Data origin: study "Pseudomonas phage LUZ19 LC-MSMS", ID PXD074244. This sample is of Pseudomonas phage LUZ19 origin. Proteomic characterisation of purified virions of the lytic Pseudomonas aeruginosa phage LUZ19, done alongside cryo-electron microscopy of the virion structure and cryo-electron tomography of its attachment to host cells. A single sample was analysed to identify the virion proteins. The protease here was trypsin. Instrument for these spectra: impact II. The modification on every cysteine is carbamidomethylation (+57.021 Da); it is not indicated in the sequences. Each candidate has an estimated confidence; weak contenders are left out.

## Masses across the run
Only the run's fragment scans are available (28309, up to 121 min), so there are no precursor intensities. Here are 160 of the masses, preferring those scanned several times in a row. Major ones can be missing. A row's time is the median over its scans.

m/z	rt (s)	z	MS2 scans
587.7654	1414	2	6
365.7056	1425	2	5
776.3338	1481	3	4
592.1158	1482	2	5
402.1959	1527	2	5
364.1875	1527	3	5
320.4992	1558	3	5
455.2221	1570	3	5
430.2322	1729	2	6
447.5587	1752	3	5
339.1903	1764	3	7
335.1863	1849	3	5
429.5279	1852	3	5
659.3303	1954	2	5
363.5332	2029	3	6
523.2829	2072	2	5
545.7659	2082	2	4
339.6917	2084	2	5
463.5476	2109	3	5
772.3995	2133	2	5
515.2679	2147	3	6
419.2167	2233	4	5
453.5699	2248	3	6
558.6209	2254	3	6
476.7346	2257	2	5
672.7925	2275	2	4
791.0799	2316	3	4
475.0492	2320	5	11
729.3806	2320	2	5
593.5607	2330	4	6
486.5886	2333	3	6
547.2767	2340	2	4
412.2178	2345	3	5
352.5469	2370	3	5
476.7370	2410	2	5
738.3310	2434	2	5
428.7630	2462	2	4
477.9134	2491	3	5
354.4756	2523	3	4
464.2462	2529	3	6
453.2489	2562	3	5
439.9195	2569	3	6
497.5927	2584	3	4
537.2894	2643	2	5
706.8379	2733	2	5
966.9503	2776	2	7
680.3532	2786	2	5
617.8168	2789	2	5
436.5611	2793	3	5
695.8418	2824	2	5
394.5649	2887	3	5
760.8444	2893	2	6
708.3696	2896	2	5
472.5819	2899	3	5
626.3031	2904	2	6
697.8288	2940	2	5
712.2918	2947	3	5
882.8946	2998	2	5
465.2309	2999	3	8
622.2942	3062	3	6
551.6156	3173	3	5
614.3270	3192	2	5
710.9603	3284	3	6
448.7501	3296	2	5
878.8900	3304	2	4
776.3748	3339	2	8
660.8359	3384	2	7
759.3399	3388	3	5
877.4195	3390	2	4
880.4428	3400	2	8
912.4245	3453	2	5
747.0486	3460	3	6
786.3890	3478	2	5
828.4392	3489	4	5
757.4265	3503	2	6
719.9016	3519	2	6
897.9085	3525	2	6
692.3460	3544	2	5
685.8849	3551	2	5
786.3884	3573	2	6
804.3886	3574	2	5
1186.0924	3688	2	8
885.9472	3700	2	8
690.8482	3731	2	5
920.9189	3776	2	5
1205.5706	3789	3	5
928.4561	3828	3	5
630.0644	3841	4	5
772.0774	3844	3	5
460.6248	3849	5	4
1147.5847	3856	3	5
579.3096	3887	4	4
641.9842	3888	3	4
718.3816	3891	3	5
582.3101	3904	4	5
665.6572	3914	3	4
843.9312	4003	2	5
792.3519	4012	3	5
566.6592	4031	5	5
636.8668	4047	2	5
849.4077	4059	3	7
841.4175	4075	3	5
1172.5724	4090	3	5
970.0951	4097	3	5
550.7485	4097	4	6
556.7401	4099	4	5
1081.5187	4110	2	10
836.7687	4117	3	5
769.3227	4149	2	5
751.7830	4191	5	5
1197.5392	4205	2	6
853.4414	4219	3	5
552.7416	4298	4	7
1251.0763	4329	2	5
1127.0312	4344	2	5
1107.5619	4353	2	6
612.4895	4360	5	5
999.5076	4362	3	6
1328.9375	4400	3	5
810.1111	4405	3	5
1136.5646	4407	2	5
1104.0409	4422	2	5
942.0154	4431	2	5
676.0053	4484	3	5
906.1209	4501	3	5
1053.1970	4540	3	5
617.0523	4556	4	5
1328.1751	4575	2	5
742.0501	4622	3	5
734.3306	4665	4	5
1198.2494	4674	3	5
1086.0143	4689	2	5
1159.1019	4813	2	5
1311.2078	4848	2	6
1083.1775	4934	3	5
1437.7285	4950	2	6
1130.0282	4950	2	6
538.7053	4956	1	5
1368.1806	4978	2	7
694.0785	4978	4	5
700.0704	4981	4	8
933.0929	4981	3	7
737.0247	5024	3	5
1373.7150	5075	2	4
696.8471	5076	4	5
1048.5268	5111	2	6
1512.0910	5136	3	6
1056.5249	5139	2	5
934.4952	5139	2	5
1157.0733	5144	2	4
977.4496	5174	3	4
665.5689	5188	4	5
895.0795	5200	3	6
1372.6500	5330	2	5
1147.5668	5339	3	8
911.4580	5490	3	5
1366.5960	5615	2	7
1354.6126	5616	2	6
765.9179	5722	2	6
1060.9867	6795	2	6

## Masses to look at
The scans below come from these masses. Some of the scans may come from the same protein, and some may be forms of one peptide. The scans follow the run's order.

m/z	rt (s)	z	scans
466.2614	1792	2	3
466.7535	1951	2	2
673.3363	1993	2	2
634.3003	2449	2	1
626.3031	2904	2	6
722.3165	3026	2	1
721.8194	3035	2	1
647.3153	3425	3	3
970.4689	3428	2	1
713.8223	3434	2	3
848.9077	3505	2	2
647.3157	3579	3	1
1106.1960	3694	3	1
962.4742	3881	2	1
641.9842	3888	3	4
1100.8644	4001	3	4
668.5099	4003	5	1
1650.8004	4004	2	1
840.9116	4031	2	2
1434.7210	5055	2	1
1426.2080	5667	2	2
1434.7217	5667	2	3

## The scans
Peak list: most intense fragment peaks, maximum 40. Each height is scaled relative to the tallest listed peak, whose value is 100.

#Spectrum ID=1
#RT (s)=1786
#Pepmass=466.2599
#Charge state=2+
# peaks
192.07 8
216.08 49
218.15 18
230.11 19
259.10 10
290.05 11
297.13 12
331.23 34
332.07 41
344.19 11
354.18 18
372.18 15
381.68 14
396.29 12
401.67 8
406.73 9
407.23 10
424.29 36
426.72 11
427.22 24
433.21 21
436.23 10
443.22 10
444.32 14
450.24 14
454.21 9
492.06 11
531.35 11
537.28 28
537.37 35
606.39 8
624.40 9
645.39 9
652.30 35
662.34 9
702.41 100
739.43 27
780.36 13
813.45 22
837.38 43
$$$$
Peak identities:
218.15,y2 +AK
331.23,y3 +L
444.32,y4 +I
531.35,y5 +S
645.39,y6 +N
702.41,y7 +G
230.11,b2 +TQ
813.45,y8-17
406.73,y8-18(2+)
407.23,y8-17(2+)
259.10,internal GNS
Match: TQGNSILAK - confident
Protein: Internal virion protein (gp36, A9J7C3)

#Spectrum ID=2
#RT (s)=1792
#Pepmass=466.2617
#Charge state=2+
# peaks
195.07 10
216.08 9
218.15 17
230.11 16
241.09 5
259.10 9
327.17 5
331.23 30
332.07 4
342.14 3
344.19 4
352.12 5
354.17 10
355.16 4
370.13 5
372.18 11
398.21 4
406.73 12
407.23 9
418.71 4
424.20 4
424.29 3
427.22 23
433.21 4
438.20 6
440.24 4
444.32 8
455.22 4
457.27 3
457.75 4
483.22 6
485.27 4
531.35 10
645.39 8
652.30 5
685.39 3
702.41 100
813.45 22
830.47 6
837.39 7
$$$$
Same precursor as scan 1 and at about the same time. Shared peaks include scan 1's b2, y2, y3, y4, y5, y6 and y7.
Peak identities:
218.15,y2 +AK
331.23,y3 +L
444.32,y4 +I
531.35,y5 +S
645.39,y6 +N
702.41,y7 +G
830.47,y8 +Q
230.11,b2 +TQ
685.39,y7-17
813.45,y8-17
406.73,y8-18(2+)
407.23,y8-17(2+)
457.75,prec-17(2+)
372.18,internal GNSI
Match: TQGNSILAK - confident
Protein: Internal virion protein (gp36, A9J7C3)

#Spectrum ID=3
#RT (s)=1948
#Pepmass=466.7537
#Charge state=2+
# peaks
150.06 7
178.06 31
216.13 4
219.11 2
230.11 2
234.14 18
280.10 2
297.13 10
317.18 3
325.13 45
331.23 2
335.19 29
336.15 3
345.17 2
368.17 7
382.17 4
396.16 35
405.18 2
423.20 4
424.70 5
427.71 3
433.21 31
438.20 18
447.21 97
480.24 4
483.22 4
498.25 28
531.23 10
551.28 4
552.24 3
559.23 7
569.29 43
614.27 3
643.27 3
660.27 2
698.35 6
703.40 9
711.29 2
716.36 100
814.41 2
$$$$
Peak identities: none
Match: unassigned

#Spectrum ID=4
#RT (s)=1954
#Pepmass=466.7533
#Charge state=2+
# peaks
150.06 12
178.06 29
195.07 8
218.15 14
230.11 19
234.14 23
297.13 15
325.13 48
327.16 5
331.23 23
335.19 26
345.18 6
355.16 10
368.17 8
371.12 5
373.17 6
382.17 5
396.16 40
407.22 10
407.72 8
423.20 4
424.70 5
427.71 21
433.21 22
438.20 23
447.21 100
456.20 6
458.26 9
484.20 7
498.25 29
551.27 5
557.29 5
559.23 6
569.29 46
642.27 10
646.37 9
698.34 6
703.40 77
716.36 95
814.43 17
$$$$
Relative to scan 2, this peptide measures about 0.98 Da heavier. Shared peaks include scan 2's b2, y2 and y3. Moved by the same mass: that scan's y6 to 646.37, y7 to 703.40.
Peak identities:
218.15,y2 +AK
331.23,y3 +L
646.37,y6 +N(+0.98)SI
703.40,y7 +G
230.11,b2 +TQ
814.43,y8-17
407.22,y8-18(2+)
407.72,y8-17(2+)
698.34,b7-17
373.17,internal GN(+0.98)SI
Match: TQGN(+0.98)SILAK - fairly confident
Protein: Internal virion protein (gp36, A9J7C3)

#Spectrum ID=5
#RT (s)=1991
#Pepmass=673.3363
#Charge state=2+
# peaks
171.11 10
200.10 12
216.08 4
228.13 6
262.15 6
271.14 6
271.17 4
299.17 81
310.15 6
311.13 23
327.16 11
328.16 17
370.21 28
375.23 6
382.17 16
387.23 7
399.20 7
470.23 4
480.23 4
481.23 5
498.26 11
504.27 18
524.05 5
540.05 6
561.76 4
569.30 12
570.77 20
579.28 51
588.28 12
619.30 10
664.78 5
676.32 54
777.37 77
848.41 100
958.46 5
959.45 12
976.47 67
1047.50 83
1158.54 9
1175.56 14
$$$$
Peak identities:
375.23,y3 +LSR
504.27,y4 +E
619.30,y5 +D
676.32,y6 +G
777.37,y7 +T
848.41,y8 +A
976.47,y9 +Q
1047.50,y10 +A
1175.56,y11 +Q
588.28,y11(2+)
299.17,b3 +AVQ
370.21,b4 +A
498.26,b5 +Q
569.30,b6 +A
958.46,y9-18
959.45,y9-17
480.23,y9-17(2+)
1158.54,y11-17
579.28,y11-18(2+)
481.23,b5-17
271.14,internal AQA
328.16,internal QAQ
399.20,internal QAQA
Match: AVQAQATGDELSR - confident
Protein: Internal virion protein (gp36, A9J7C3)

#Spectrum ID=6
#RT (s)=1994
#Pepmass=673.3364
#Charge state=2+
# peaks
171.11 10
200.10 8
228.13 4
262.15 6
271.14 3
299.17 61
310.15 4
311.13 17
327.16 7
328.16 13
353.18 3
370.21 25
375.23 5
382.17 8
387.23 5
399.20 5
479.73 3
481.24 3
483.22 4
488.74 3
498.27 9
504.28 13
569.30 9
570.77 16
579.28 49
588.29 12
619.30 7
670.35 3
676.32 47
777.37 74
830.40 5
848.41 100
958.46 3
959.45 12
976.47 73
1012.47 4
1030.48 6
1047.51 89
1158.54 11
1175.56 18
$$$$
The same precursor as scan 5 and at about the same time. Shared peaks include scan 5's y5, y6, y7, y8, y9, y10, y11 and y11(2+).
Peak identities:
262.15,y2 +SR
375.23,y3 +L
504.28,y4 +E
619.30,y5 +D
676.32,y6 +G
777.37,y7 +T
848.41,y8 +A
976.47,y9 +Q
488.74,y9(2+)
1047.51,y10 +A
1175.56,y11 +Q
588.29,y11(2+)
299.17,b3 +AVQ
370.21,b4 +A
498.27,b5 +Q
569.30,b6 +A
670.35,b7 +T
830.40,y8-18
958.46,y9-18
959.45,y9-17
479.73,y9-18(2+)
1030.48,y10-17
1158.54,y11-17
579.28,y11-18(2+)
353.18,b4-17
481.24,b5-17
271.14,internal AQA
328.16,internal QAQ
399.20,internal QAQA
Match: AVQAQATGDELSR - confident
Protein: Internal virion protein (gp36, A9J7C3)

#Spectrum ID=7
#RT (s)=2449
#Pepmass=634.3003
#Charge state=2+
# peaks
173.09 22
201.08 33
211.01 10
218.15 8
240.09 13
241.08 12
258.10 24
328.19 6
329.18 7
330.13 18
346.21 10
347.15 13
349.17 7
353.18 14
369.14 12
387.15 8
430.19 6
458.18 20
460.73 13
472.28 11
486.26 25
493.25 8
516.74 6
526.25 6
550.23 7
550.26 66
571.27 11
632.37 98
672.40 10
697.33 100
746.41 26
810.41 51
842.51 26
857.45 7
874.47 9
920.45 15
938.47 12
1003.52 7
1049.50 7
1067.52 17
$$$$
Peak identities:
218.15,y2 +AK
346.21,y3 +Q
550.26,y5 +GM(+15.99)
697.33,y6 +F
349.17,y6(2+)
810.41,y7 +L
938.47,y8 +Q
1067.52,y9 +E
201.08,b2 +AE
330.13,b3 +E
458.18,b4 +Q
571.27,b5 +L
328.19,y3-18
329.18,y3-17
486.26,y5-64
746.41,y7-64
874.47,y8-64
1049.50,y9-18
430.19,a4
240.09,internal EQ-18
258.10,internal EQ
369.14,internal EEQ-18
387.15,internal EEQ
Match: AEEQLFGM(+15.99)QAK - confident
Protein: Internal virion protein (gp36, A9J7C3)

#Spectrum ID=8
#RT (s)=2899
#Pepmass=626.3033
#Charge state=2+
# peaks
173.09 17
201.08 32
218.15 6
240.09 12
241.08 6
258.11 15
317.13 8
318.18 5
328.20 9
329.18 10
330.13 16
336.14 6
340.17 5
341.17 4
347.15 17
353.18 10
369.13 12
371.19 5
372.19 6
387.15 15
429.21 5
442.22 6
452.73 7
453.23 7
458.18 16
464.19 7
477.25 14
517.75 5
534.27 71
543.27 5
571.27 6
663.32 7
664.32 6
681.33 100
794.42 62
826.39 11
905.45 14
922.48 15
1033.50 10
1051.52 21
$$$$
Against scan 7, this peptide measures about 15.99 Da lighter. The peaks in common include scan 7's b2, b3, b4, b5 and y2. Moved by the same mass, divided by the ion's charge: that scan's y5 to 534.27, y6 to 681.33, y6(2+) to 341.17, y7 to 794.42, y8 to 922.48.
Peak identities:
218.15,y2 +AK
477.25,y4 +MQ
534.27,y5 +G
681.33,y6 +F
341.17,y6(2+)
794.42,y7 +L
922.48,y8 +Q
1051.52,y9 +E
201.08,b2 +AE
330.13,b3 +E
458.18,b4 +Q
571.27,b5 +L
328.20,y3-18
329.18,y3-17
905.45,y8-17
453.23,y8-17(2+)
1033.50,y9-18
517.75,y9-17(2+)
543.27,a5
240.09,internal EQ-18
258.11,internal EQ
317.13,internal GMQ
318.18,internal LFG
336.14,internal FGM
353.18,internal EQL-18
371.19,internal EQL
387.15,internal EEQ
464.19,internal FGMQ
Match: AEEQLFGMQAK - confident
Protein: Internal virion protein (gp36, A9J7C3)

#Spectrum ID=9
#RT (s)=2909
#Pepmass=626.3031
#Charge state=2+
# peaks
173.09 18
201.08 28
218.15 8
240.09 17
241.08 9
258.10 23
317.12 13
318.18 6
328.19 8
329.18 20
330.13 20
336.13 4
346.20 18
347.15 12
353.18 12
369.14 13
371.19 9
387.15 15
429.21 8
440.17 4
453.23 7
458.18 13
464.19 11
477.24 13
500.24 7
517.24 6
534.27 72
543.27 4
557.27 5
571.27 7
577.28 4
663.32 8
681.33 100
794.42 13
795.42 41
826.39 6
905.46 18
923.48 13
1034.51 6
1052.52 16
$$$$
Same precursor as scan 8 and at about the same time. Shared peaks include scan 8's b3, b4, b5, y2, y4, y5, y6 and y7.
Peak identities:
218.15,y2 +AK
346.20,y3 +Q
477.24,y4 +M
534.27,y5 +G
681.33,y6 +F
794.42,y7 +L
201.08,b2 +AE
330.13,b3 +E
458.18,b4 +Q
571.27,b5 +L
328.19,y3-18
329.18,y3-17
517.24,y5-17
905.46,y8-17
453.23,y8-17(2+)
440.17,b4-18
173.09,a2
543.27,a5
317.12,internal GMQ
318.18,internal LFG
336.13,internal FGM
371.19,internal EQL
464.19,internal FGMQ
Match: AEEQLFGMQAK - confident
Protein: Internal virion protein (gp36, A9J7C3)

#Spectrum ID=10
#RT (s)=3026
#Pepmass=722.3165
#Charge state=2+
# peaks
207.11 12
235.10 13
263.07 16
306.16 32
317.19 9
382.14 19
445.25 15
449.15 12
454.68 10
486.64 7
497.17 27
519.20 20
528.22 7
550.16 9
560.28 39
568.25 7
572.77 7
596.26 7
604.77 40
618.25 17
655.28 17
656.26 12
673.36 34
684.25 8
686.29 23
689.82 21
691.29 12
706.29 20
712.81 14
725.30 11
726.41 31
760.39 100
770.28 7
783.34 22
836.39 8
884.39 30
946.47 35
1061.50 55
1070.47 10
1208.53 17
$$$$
Peak identities:
317.19,y3 +AAR
445.25,y4 +Q
560.28,y5 +D
673.36,y6 +I
760.39,y7 +S
946.47,y8 +W
1061.50,y9 +D
1208.53,y10 +M(+15.99)
604.77,y10(2+)
686.29,y11(2+) +Y
235.10,b2 +AY
382.14,b3 +M(+15.99)
497.17,b4 +D
770.28,b6 +WS
572.77,y10-64(2+)
596.26,y10-17(2+)
207.11,a2
689.82,prec-64(2+)
712.81,prec-18(2+)
449.15,internal M(+15.99)DW
Match: AYM(+15.99)DWSIDQAAR with an M+1 precursor - confident
Protein: Internal virion protein (gp36, A9J7C3)

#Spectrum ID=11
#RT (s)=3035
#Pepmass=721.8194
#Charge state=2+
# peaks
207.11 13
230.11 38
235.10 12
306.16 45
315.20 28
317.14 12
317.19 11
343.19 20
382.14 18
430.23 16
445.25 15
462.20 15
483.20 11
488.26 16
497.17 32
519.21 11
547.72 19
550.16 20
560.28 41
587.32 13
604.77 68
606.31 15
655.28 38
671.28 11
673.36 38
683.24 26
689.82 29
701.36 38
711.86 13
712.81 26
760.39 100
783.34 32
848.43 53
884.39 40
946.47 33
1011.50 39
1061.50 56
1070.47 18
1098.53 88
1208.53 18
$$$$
Peak identities:
317.19,y3 +AAR
445.25,y4 +Q
560.28,y5 +D
673.36,y6 +I
760.39,y7 +S
946.47,y8 +W
1061.50,y9 +D
1208.53,y10 +M(+15.99)
604.77,y10(2+)
235.10,b2 +AY
382.14,b3 +M(+15.99)
497.17,b4 +D
683.24,b5 +W
207.11,a2
689.82,prec-64(2+)
712.81,prec-18(2+)
Match: AYM(+15.99)DWSIDQAAR - confident
Protein: Internal virion protein (gp36, A9J7C3)
Probably co-isolated: TGAISYFNVQQGR/2 at m/z 720.86, with b4 343.19, b5 430.23, y4 488.26, y5 587.32, y6 701.36, y7 848.43, y8 1011.50, y9 1098.53

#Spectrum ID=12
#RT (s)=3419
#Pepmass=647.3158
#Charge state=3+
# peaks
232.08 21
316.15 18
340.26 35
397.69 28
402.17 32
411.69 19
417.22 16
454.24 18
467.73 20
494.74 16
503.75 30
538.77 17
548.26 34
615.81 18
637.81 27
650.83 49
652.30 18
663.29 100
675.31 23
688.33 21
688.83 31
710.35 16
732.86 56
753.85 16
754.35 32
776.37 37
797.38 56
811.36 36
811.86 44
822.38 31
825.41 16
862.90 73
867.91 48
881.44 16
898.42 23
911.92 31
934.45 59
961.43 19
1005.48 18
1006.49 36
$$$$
Peak identities:
417.22,y3 +NQR
548.26,y4 +M
663.29,y5 +D
776.37,y6 +L
934.45,y8 +AS
467.73,y8(2+)
1005.48,y9 +A
675.31,b6
822.38,b7 +F
411.69,b7(2+)
1006.49,b9 +LA
503.75,b9(2+)
688.83,y12-17(2+)
494.74,b9-18(2+)
688.33,b13-17(2+)
753.85,b14-17(2+)
316.15,internal SLD
Match: DKVGM(+15.99)QFLAASLDMNQR - confident
Protein: Internal virion protein (gp36, A9J7C3)

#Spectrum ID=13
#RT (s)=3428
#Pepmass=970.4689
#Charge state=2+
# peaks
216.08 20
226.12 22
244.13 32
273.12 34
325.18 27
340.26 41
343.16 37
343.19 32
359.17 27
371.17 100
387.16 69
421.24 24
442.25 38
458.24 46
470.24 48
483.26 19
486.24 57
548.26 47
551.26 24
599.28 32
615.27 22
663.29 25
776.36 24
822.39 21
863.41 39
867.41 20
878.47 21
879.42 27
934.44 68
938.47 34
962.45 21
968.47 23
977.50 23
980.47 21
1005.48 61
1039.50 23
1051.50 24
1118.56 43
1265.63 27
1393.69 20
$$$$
Same neutral mass as scan 12, at another charge and at about the same time. Recurring here: scan 12's b7, y4, y5, y6, y8 and y9.
Peak identities:
548.26,y4
663.29,y5 +D
776.36,y6 +L
863.41,y7 +S
934.44,y8 +A
1005.48,y9 +A
1118.56,y10 +L
1265.63,y11 +F
1393.69,y12 +Q
244.13,b2 +DK
343.19,b3 +V
822.39,b7
551.26,y10-17(2+)
226.12,b2-18
325.18,b3-18
483.26,b5-64
938.47,prec-64(2+)
Match: DKVGM(+15.99)QFLAASLDMNQR - confident
Protein: Internal virion protein (gp36, A9J7C3)

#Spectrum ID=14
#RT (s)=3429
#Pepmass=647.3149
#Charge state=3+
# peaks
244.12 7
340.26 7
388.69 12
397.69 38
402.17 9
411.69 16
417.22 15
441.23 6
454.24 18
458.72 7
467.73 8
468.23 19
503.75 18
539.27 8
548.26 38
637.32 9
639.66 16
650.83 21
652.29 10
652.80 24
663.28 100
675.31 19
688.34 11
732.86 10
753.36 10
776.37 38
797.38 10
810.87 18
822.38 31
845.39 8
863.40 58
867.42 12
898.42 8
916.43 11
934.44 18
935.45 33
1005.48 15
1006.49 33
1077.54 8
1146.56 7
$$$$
Same neutral mass as scan 13, at another charge and at about the same time. Shared peaks include scan 13's b7, y4, y5, y6, y7, y8 and y9.
Peak identities:
417.22,y3 +NQR
548.26,y4 +M
663.28,y5 +D
776.37,y6 +L
388.69,y6(2+)
863.40,y7 +S
934.44,y8 +A
467.73,y8(2+)
1005.48,y9 +A
675.31,b6
822.38,b7 +F
411.69,b7(2+)
935.45,b8 +L
468.23,b8(2+)
1006.49,b9 +A
503.75,b9(2+)
1077.54,b10 +A
539.27,b10(2+)
845.39,y7-18
916.43,y8-18
458.72,y8-18(2+)
1146.56,b11-18
753.36,b14-18(2+)
810.87,b15-17(2+)
Match: DKVGM(+15.99)QFLAASLDMNQR - confident
Protein: Internal virion protein (gp36, A9J7C3)

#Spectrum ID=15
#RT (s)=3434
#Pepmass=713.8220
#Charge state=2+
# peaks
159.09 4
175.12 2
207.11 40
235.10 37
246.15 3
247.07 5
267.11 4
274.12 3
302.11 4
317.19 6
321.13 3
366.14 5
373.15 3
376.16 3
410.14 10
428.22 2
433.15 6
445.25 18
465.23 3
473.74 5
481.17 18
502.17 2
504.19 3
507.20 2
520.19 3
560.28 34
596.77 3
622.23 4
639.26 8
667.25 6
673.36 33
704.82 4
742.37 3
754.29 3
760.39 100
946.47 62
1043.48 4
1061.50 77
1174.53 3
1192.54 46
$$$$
Against scan 11, this peptide measures about 15.99 Da lighter. Shared peaks include scan 11's b2, y3, y4, y5, y6, y7, y8 and y9. Moved by the same mass, divided by the ion's charge: scan 11's b3 to 366.14, b4 to 481.17, b5 to 667.25, y10 to 1192.54, y10(2+) to 596.77.
Peak identities:
246.15,y2 +AR
317.19,y3 +A
445.25,y4 +Q
560.28,y5 +D
673.36,y6 +I
760.39,y7 +S
946.47,y8 +W
473.74,y8(2+)
1061.50,y9 +D
1192.54,y10 +M
596.77,y10(2+)
235.10,b2 +AY
366.14,b3 +M
481.17,b4 +D
667.25,b5 +W
754.29,b6 +S
428.22,y4-17
742.37,y7-18
465.23,y8-17(2+)
1043.48,y9-18
1174.53,y10-18
207.11,a2
639.26,a5
704.82,prec-18(2+)
302.11,internal DW
410.14,internal YMD
433.15,internal MDW
520.19,internal MDWS
Match: AYMDWSIDQAAR - confident
Protein: Internal virion protein (gp36, A9J7C3)

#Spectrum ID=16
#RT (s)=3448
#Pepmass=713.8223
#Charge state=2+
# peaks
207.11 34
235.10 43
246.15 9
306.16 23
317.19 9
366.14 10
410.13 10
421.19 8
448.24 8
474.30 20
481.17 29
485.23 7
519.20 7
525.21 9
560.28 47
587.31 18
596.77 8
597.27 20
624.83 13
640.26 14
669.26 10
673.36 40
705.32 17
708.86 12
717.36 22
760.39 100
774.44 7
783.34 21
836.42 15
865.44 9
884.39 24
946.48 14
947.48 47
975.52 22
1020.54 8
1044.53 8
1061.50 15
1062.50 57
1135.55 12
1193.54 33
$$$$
Same precursor as scan 15 and at about the same time. Shared peaks include that scan's y2, y3, y5, y6, y7, y8, y9 and y10(2+).
Peak identities:
246.15,y2 +AR
317.19,y3 +A
560.28,y5 +DQ
673.36,y6 +I
760.39,y7 +S
946.48,y8 +W
1061.50,y9 +D
596.77,y10(2+) +M
235.10,b2 +AY
366.14,b3 +M
481.17,b4 +D
207.11,a2
705.32,prec-17(2+)
410.13,internal YMD
Match: AYMDWSIDQAAR - confident
Protein: Internal virion protein (gp36, A9J7C3)

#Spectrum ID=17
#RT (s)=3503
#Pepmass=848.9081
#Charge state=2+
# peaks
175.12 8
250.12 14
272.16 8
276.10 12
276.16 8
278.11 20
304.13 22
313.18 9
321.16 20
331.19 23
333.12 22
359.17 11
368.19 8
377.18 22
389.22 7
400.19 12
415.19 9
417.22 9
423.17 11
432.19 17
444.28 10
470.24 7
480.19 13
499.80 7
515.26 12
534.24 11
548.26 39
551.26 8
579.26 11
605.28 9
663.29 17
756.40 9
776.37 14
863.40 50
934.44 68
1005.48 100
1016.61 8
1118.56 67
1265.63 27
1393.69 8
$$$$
Compared with scan 14, the neutral mass is about 243.12 Da lighter. Shared peaks include scan 14's y3, y4, y5, y6, y7, y8 and y9. Shifted by that mass: that scan's b6 to 432.19 (b4 here), b7 to 579.26 (b5 here).
Peak identities:
175.12,y1 +R
417.22,y3 +NQ
548.26,y4 +M
663.29,y5 +D
776.37,y6 +L
863.40,y7 +S
934.44,y8 +A
1005.48,y9 +A
1118.56,y10 +L
1265.63,y11 +F
1393.69,y12 +Q
304.13,b3 +VGM(+15.99)
432.19,b4 +Q
579.26,b5 +F
551.26,y10-17(2+)
515.26,b5-64
276.10,internal M(+15.99)Q
333.12,internal GM(+15.99)Q
389.22,internal QFL
423.17,internal M(+15.99)QF
480.19,internal GM(+15.99)QF
Match: VGM(+15.99)QFLAASLDMNQR - confident
Protein: Internal virion protein (gp36, A9J7C3)

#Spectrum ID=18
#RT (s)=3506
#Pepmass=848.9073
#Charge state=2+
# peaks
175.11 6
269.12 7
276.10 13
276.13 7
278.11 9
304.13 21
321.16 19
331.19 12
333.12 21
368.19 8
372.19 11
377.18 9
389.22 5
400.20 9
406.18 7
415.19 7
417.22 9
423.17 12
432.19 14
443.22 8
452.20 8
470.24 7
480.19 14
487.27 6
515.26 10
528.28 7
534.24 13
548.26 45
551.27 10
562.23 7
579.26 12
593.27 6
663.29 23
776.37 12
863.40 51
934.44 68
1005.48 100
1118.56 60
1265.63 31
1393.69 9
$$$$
The same precursor as scan 17 and at about the same time. The peaks in common include scan 17's y5, y6, y7, y8, y9, y10, y11 and y12.
Peak identities:
417.22,y3 +NQR
548.26,y4 +M
663.29,y5 +D
776.37,y6 +L
863.40,y7 +S
934.44,y8 +A
1005.48,y9 +A
1118.56,y10 +L
1265.63,y11 +F
1393.69,y12 +Q
304.13,b3 +VGM(+15.99)
432.19,b4 +Q
579.26,b5 +F
400.20,y3-17
551.27,y10-17(2+)
515.26,b5-64
562.23,b5-17
276.13,a3
333.12,internal GM(+15.99)Q
389.22,internal QFL
423.17,internal M(+15.99)QF
480.19,internal GM(+15.99)QF
Match: VGM(+15.99)QFLAASLDMNQR - confident
Protein: Internal virion protein (gp36, A9J7C3)

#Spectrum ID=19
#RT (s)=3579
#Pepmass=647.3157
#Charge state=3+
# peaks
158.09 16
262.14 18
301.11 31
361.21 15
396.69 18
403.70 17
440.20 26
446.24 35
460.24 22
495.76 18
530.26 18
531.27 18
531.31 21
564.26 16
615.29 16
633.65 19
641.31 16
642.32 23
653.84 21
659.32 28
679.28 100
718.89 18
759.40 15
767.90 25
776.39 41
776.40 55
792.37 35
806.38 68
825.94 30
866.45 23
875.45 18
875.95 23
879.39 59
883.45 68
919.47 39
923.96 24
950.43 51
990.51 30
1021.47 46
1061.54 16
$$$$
Peak identities:
564.26,y4
679.28,y5 +D
792.37,y6 +L
396.69,y6(2+)
879.39,y7 +S
440.20,y7(2+)
950.43,y8 +A
1021.47,y9 +A
641.31,y11(2+) +FL
659.32,b6
806.38,b7 +F
403.70,b7(2+)
919.47,b8 +L
460.24,b8(2+)
990.51,b9 +A
495.76,b9(2+)
1061.54,b10 +A
531.27,b10(2+)
615.29,y5-64
Match: DKVGMQFLAASLDM(+15.99)NQR - confident
Protein: Internal virion protein (gp36, A9J7C3)

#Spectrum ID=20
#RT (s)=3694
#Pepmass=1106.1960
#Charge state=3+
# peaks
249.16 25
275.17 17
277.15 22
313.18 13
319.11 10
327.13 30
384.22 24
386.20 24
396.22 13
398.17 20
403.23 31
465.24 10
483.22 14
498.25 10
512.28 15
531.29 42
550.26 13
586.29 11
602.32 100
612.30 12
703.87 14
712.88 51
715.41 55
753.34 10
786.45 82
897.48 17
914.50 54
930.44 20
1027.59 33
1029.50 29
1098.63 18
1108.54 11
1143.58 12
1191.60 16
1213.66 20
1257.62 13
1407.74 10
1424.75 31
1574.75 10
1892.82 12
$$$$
Peak identities:
403.23,y3 +QQK
531.29,y4 +Q
602.32,y5 +A
715.41,y6 +L
786.45,y7 +A
914.50,y8 +Q
1027.59,y9 +L
1098.63,y10 +A
1213.66,y11 +D
1424.75,y13 +PN
712.88,y13(2+)
277.15,b2 +YL
930.44,b8
1029.50,b9 +V
1257.62,b11 +LD
1574.75,b14 +STE
1892.82,b17 +GM(+15.99)N
386.20,y3-17
897.48,y8-17
1407.74,y13-17
703.87,y13-18(2+)
249.16,a2
319.11,internal GM(+15.99)N
327.13,internal PND
398.17,internal PNDA
Match: YLSQEATHVLDSTEGM(+15.99)NPNDALQALAQQQK - confident
Protein: Internal virion protein (gp36, A9J7C3)

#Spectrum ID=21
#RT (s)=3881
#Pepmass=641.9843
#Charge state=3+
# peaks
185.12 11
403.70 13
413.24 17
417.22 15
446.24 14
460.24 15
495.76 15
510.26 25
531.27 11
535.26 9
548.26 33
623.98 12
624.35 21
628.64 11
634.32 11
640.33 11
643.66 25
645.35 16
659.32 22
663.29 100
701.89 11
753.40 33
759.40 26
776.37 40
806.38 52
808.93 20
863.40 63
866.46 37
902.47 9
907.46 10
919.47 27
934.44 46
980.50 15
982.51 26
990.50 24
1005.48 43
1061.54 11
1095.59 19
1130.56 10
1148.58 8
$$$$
Relative to scan 14, this peptide measures about 15.99 Da lighter. Recurring here: scan 14's y3, y4, y5, y6, y7, y8 and y9. Moved by the same mass, divided by the ion's charge: that scan's b6 to 659.32, b7 to 806.38, b7(2+) to 403.70, b8 to 919.47, b8(2+) to 460.24.
Peak identities:
417.22,y3 +NQR
548.26,y4 +M
663.29,y5 +D
776.37,y6 +L
863.40,y7 +S
934.44,y8 +A
1005.48,y9 +A
659.32,b6
806.38,b7 +F
403.70,b7(2+)
919.47,b8 +L
460.24,b8(2+)
990.50,b9 +A
495.76,b9(2+)
1061.54,b10 +A
531.27,b10(2+)
1148.58,b11 +S
1130.56,b11-18
Match: DKVGMQFLAASLDMNQR - confident
Protein: Internal virion protein (gp36, A9J7C3)

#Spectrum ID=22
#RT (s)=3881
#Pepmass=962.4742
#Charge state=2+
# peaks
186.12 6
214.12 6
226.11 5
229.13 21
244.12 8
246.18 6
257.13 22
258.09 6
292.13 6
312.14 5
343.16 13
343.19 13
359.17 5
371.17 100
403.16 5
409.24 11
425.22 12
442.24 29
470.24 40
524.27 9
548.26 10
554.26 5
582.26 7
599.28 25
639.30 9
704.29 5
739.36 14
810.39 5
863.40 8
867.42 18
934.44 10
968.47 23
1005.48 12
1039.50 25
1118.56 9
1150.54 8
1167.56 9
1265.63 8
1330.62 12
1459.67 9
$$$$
The same neutral mass as scan 21, at another charge and at about the same time. The peaks in common include scan 21's y4, y7, y8 and y9.
Peak identities:
548.26,y4
863.40,y7 +SLD
934.44,y8 +A
1005.48,y9 +A
1118.56,y10 +L
1265.63,y11 +F
Match: DKVGMQFLAASLDMNQR - fairly confident
Protein: Internal virion protein (gp36, A9J7C3)

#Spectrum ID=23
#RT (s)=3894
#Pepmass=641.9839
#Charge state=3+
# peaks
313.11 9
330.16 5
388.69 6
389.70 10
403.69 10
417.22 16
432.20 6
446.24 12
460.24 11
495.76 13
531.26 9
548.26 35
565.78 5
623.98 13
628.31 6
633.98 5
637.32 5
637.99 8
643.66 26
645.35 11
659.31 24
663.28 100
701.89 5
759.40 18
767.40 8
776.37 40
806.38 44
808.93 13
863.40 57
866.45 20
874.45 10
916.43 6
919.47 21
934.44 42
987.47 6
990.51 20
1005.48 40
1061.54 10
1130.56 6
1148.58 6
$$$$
Same precursor as scan 21 and at about the same time. The peaks in common include scan 21's b11, y3, y4, y5, y6, y7, y8 and y9.
Peak identities:
417.22,y3 +NQR
548.26,y4 +M
663.28,y5 +D
776.37,y6 +L
388.69,y6(2+)
863.40,y7 +S
432.20,y7(2+)
934.44,y8 +A
1005.48,y9 +A
531.26,b5
659.31,b6 +Q
330.16,b6(2+)
806.38,b7 +F
403.69,b7(2+)
919.47,b8 +L
460.24,b8(2+)
990.51,b9 +A
495.76,b9(2+)
1061.54,b10 +A
1148.58,b11 +S
916.43,y8-18
987.47,y9-18
1130.56,b11-18
565.78,b11-18(2+)
Match: DKVGMQFLAASLDMNQR - confident
Protein: Internal virion protein (gp36, A9J7C3)

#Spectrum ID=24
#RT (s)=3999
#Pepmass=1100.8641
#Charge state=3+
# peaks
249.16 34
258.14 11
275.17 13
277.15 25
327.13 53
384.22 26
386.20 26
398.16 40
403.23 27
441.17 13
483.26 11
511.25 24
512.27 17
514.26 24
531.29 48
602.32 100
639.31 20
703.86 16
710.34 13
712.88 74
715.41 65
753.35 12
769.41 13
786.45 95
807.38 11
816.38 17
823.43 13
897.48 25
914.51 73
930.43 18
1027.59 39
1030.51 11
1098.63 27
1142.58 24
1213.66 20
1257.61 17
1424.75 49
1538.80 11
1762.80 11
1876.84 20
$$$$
Against scan 20, this peptide measures about 16.00 Da lighter. Shared peaks include scan 20's y6, y7, y8, y9, y10, y11, y13 and y13(2+). Moved by the same mass: that scan's b17 to 1876.84.
Peak identities:
275.17,y2 +QK
403.23,y3 +Q
531.29,y4 +Q
602.32,y5 +A
715.41,y6 +L
786.45,y7 +A
914.51,y8 +Q
1027.59,y9 +L
1098.63,y10 +A
1213.66,y11 +D
1424.75,y13 +PN
712.88,y13(2+)
1538.80,y14 +N
277.15,b2 +YL
930.43,b8
1142.58,b10 +VL
1257.61,b11 +D
816.38,b15(2+)
1762.80,b16 +M
1876.84,b17 +N
258.14,y2-17
386.20,y3-17
514.26,y4-17
897.48,y8-17
703.86,y13-18(2+)
807.38,b15-18(2+)
249.16,a2
327.13,internal PND
398.16,internal PNDA
441.17,internal NPND
511.25,internal PNDAL
639.31,internal PNDALQ
Match: YLSQEATHVLDSTEGMNPNDALQALAQQQK - confident
Protein: Internal virion protein (gp36, A9J7C3)

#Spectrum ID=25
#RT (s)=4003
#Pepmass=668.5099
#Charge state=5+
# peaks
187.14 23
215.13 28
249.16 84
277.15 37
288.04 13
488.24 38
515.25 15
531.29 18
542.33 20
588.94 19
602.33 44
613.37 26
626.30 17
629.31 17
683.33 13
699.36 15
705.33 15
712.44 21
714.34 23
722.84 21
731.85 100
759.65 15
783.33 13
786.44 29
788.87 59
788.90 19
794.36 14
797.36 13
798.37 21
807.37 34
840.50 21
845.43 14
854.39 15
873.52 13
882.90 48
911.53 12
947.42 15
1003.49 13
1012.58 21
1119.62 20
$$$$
Peak identities:
531.29,y4
602.33,y5 +A
786.44,y7 +AL
626.30,y11(2+)
683.33,y12(2+) +N
731.85,y13(2+) +P
788.87,y14(2+) +N
854.39,y15(2+) +M
882.90,y16(2+) +G
947.42,y17(2+) +E
277.15,b2 +YL
515.25,b9(2+)
629.31,b11(2+) +LD
722.84,y13-18(2+)
714.34,b13-18(2+)
807.37,b15-18(2+)
249.16,a2
Match: YLSQEATHVLDSTEGMNPNDALQALAQQQK and a calcium ion in place of two protons (+37.947 Da), position not fixed by the fragments - tentative
Protein: Internal virion protein (gp36, A9J7C3), if the peptide is right

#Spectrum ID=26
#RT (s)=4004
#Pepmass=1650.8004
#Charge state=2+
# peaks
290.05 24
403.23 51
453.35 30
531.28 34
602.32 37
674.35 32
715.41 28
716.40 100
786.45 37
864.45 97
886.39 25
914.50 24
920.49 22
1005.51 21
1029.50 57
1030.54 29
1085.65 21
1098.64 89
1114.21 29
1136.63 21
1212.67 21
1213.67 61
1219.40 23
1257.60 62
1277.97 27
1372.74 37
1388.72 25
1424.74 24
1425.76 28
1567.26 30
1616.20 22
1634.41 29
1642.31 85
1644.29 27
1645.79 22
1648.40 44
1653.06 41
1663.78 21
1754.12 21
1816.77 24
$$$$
The same neutral mass as scan 24, at another charge and at about the same time. Shared peaks include that scan's y4, y5, y6, y7, y8, y10, y11 and y13.
Peak identities:
403.23,y3 +QQK
531.28,y4 +Q
602.32,y5 +A
715.41,y6 +L
786.45,y7 +A
914.50,y8 +Q
1098.64,y10 +AL
1213.67,y11 +D
1424.74,y13 +PN
1029.50,b9
1257.60,b11 +LD
Match: YLSQEATHVLDSTEGMNPNDALQALAQQQK - fairly confident
Protein: Internal virion protein (gp36, A9J7C3)

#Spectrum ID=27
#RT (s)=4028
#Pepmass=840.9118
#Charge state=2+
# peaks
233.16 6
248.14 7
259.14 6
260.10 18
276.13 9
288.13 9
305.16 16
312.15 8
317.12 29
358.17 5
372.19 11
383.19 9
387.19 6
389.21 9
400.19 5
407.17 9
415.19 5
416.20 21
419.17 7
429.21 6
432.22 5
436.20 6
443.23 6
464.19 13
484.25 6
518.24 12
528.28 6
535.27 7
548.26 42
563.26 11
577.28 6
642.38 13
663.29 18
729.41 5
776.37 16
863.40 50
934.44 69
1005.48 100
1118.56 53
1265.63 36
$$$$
Against scan 18, the neutral mass is about 15.99 Da lighter. The peaks in common include scan 18's y4, y5, y6, y7, y8, y9, y10 and y11. Shifted by that mass: that scan's b4 to 416.20, b5 to 563.26.
Peak identities:
548.26,y4
663.29,y5 +D
776.37,y6 +L
863.40,y7 +S
934.44,y8 +A
1005.48,y9 +A
1118.56,y10 +L
1265.63,y11 +F
416.20,b4
563.26,b5 +F
400.19,y3-17
535.27,a5
317.12,internal GMQ
407.17,internal MQF
464.19,internal GMQF
Match: VGMQFLAASLDMNQR - confident
Protein: Internal virion protein (gp36, A9J7C3)

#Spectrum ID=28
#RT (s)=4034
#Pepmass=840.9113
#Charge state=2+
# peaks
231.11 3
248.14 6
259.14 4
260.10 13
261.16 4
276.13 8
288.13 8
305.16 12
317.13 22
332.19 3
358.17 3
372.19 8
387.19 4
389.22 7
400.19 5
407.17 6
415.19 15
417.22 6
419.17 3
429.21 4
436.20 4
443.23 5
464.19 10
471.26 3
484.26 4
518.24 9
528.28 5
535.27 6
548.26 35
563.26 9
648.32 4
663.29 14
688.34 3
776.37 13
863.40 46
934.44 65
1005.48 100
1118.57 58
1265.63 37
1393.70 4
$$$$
The same precursor as scan 27 and at about the same time. The peaks in common include scan 27's y4, y5, y6, y7, y8, y9, y10 and y11.
Peak identities:
417.22,y3 +NQR
548.26,y4 +M
663.29,y5 +D
776.37,y6 +L
863.40,y7 +S
934.44,y8 +A
1005.48,y9 +A
1118.57,y10 +L
1265.63,y11 +F
1393.70,y12 +Q
288.13,b3 +VGM
563.26,b5 +QF
400.19,y3-17
688.34,y12-18(2+)
535.27,a5
276.13,internal QF
317.13,internal GMQ
332.19,internal FLA
389.22,internal QFL
407.17,internal MQF
464.19,internal GMQF
Match: VGMQFLAASLDMNQR - confident
Protein: Internal virion protein (gp36, A9J7C3)

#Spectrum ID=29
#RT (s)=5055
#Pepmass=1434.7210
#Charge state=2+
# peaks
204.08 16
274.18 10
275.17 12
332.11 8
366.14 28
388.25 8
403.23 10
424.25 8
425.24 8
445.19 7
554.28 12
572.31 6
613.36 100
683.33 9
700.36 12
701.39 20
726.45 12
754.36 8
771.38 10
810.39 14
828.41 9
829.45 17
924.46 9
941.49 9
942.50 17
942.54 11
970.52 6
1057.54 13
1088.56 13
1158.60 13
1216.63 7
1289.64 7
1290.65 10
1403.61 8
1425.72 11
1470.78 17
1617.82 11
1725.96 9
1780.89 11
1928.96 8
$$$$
Peak identities:
274.18,y2 +VR
403.23,y3 +E
613.36,y5 +PL
726.45,y6 +I
970.52,y8 +ED
1057.54,y9 +S
1158.60,y10 +T
1289.64,y11 +M
1617.82,y14 +TNI
1780.89,y15 +Y
700.36,b6
771.38,b7 +A
828.41,b8 +G
941.49,b9 +L
1088.56,b10 +F
424.25,b4-18
425.24,b4-17
554.28,b5-17
683.33,b6-17
754.36,b7-17
810.39,b8-18
924.46,b9-17
1425.72,prec-18(2+)
332.11,internal SED
445.19,internal SEDI
Match: QLSLEEAGLFYTNIMTSEDIPLEVR - confident
Protein: Internal virion protein (gp36, A9J7C3)

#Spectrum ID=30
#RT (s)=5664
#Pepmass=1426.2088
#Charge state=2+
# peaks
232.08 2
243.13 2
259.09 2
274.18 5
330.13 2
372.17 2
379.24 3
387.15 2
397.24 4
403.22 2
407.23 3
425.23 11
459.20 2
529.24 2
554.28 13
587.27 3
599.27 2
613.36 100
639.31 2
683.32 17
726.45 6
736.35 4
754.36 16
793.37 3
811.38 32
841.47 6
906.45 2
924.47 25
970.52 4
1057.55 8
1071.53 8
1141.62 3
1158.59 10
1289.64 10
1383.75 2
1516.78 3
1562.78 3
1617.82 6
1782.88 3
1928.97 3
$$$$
Relative to scan 29, this peptide measures about 17.02 Da lighter. Shared peaks include scan 29's y3, y5, y6, y8, y9, y10, y11 and y14. Moved by the same mass: that scan's b6 to 683.32, b7 to 754.36, b8 to 811.38, b9 to 924.47, b10 to 1071.53.
Peak identities:
274.18,y2 +VR
403.22,y3 +E
613.36,y5 +PL
726.45,y6 +I
841.47,y7 +D
970.52,y8 +E
1057.55,y9 +S
1158.59,y10 +T
1289.64,y11 +M
1516.78,y13 +NI
1617.82,y14 +T
425.23,b4
554.28,b5 +E
683.32,b6 +E
754.36,b7 +A
811.38,b8 +G
924.47,b9 +L
1071.53,b10 +F
1562.78,b14
407.23,b4-18
736.35,b7-18
793.37,b8-18
906.45,b9-18
397.24,a4
259.09,internal EE
330.13,internal EEA
387.15,internal EEAG
459.20,internal SLEE
Match: (-17.03)-QLSLEEAGLFYTNIMTSEDIPLEVR - confident
Protein: Internal virion protein (gp36, A9J7C3)

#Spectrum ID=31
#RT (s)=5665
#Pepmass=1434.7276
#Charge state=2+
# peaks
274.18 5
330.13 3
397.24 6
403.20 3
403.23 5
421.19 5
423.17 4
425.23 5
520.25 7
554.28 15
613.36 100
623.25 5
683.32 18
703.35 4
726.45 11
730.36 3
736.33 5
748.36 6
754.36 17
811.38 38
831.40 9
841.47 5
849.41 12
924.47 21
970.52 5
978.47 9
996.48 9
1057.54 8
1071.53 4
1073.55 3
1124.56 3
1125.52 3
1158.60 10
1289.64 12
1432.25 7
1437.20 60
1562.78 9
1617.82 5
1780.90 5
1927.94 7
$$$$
The same precursor as scan 29, but 10 min later. Recurring here: scan 29's y3, y5, y6, y8, y9, y10, y11 and y14.
Peak identities:
274.18,y2 +VR
403.23,y3 +E
613.36,y5 +PL
726.45,y6 +I
841.47,y7 +D
970.52,y8 +E
1057.54,y9 +S
1158.60,y10 +T
1289.64,y11 +M
1617.82,y14 +TNI
1927.94,y16 +FY
425.23,b4-17
554.28,b5-17
683.32,b6-17
754.36,b7-17
811.38,b8-17
924.47,b9-17
1071.53,b10-17
1562.78,b14-17
330.13,internal EEA
Match: QLSLEEAGLFYTNIMTSEDIPLEVR - fairly confident
Protein: Internal virion protein (gp36, A9J7C3)

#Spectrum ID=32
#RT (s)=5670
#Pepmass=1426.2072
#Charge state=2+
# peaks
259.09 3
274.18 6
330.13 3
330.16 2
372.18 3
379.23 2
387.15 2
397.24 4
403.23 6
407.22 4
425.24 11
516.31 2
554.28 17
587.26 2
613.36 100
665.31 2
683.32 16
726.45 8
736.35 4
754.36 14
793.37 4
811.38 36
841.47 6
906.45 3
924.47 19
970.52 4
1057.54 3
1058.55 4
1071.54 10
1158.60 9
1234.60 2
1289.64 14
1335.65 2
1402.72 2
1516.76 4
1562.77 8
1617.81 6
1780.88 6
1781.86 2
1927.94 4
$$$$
Same precursor as scan 30 and at about the same time. Recurring here: scan 30's y6, y7, y8, y9, y10, y11, y13 and y14.
Peak identities:
274.18,y2 +VR
403.23,y3 +E
516.31,y4 +L
613.36,y5 +P
726.45,y6 +I
841.47,y7 +D
970.52,y8 +E
1057.54,y9 +S
1158.60,y10 +T
1289.64,y11 +M
1402.72,y12 +I
1516.76,y13 +N
1617.81,y14 +T
1780.88,y15 +Y
1927.94,y16 +F
425.24,b4
554.28,b5 +E
683.32,b6 +E
754.36,b7 +A
811.38,b8 +G
924.47,b9 +L
1071.54,b10 +F
1234.60,b11 +Y
1335.65,b12 +T
1562.77,b14 +NI
407.22,b4-18
665.31,b6-18
736.35,b7-18
793.37,b8-18
906.45,b9-18
397.24,a4
330.13,internal EEA
330.16,internal SLE
372.18,internal LEE
387.15,internal EEAG
Match: (-17.03)-QLSLEEAGLFYTNIMTSEDIPLEVR - confident
Protein: Internal virion protein (gp36, A9J7C3)

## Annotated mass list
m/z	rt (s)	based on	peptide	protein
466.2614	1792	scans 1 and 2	TQGNSILAK	gp36
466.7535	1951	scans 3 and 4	TQGN(+0.98)SILAK	gp36
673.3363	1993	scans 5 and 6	AVQAQATGDELSR	gp36
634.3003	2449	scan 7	AEEQLFGM(+15.99)QAK	gp36
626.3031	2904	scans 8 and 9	AEEQLFGMQAK	gp36
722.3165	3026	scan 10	AYM(+15.99)DWSIDQAAR with an M+1 precursor	gp36
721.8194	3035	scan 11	AYM(+15.99)DWSIDQAAR	gp36
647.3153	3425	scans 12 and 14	DKVGM(+15.99)QFLAASLDMNQR	gp36
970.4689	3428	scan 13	DKVGM(+15.99)QFLAASLDMNQR	gp36
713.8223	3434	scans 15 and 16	AYMDWSIDQAAR	gp36
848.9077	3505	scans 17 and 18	VGM(+15.99)QFLAASLDMNQR	gp36
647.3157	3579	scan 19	DKVGMQFLAASLDM(+15.99)NQR	gp36
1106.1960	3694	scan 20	YLSQEATHVLDSTEGM(+15.99)NPNDALQALAQQQK	gp36
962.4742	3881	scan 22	DKVGMQFLAASLDMNQR	gp36
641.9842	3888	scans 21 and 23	DKVGMQFLAASLDMNQR	gp36
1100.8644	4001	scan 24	YLSQEATHVLDSTEGMNPNDALQALAQQQK	gp36
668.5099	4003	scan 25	YLSQEATHVLDSTEGMNPNDALQALAQQQK with a calcium ion in place of two protons (+37.947 Da); the site is not settled (only a guess)	gp36, if the peptide is right
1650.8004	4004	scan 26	YLSQEATHVLDSTEGMNPNDALQALAQQQK	gp36
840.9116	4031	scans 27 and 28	VGMQFLAASLDMNQR	gp36
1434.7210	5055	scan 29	QLSLEEAGLFYTNIMTSEDIPLEVR	gp36
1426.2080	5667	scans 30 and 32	(-17.03)-QLSLEEAGLFYTNIMTSEDIPLEVR	gp36
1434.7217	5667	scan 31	QLSLEEAGLFYTNIMTSEDIPLEVR	gp36

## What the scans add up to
- Scans 1, 2, 4, 5, 6, 7, 8, 9, 10, 11, 12, 13, 14, 15, 16, 17, 18, 19, 20, 21, 22, 23, 24, 26, 27, 28, 29, 30, 31 and 32: 8 peptides of Internal virion protein (gp36, A9J7C3). These scans cover residues 135-187 and 191-254 of its 898 residues. Scan 25 may belong here too.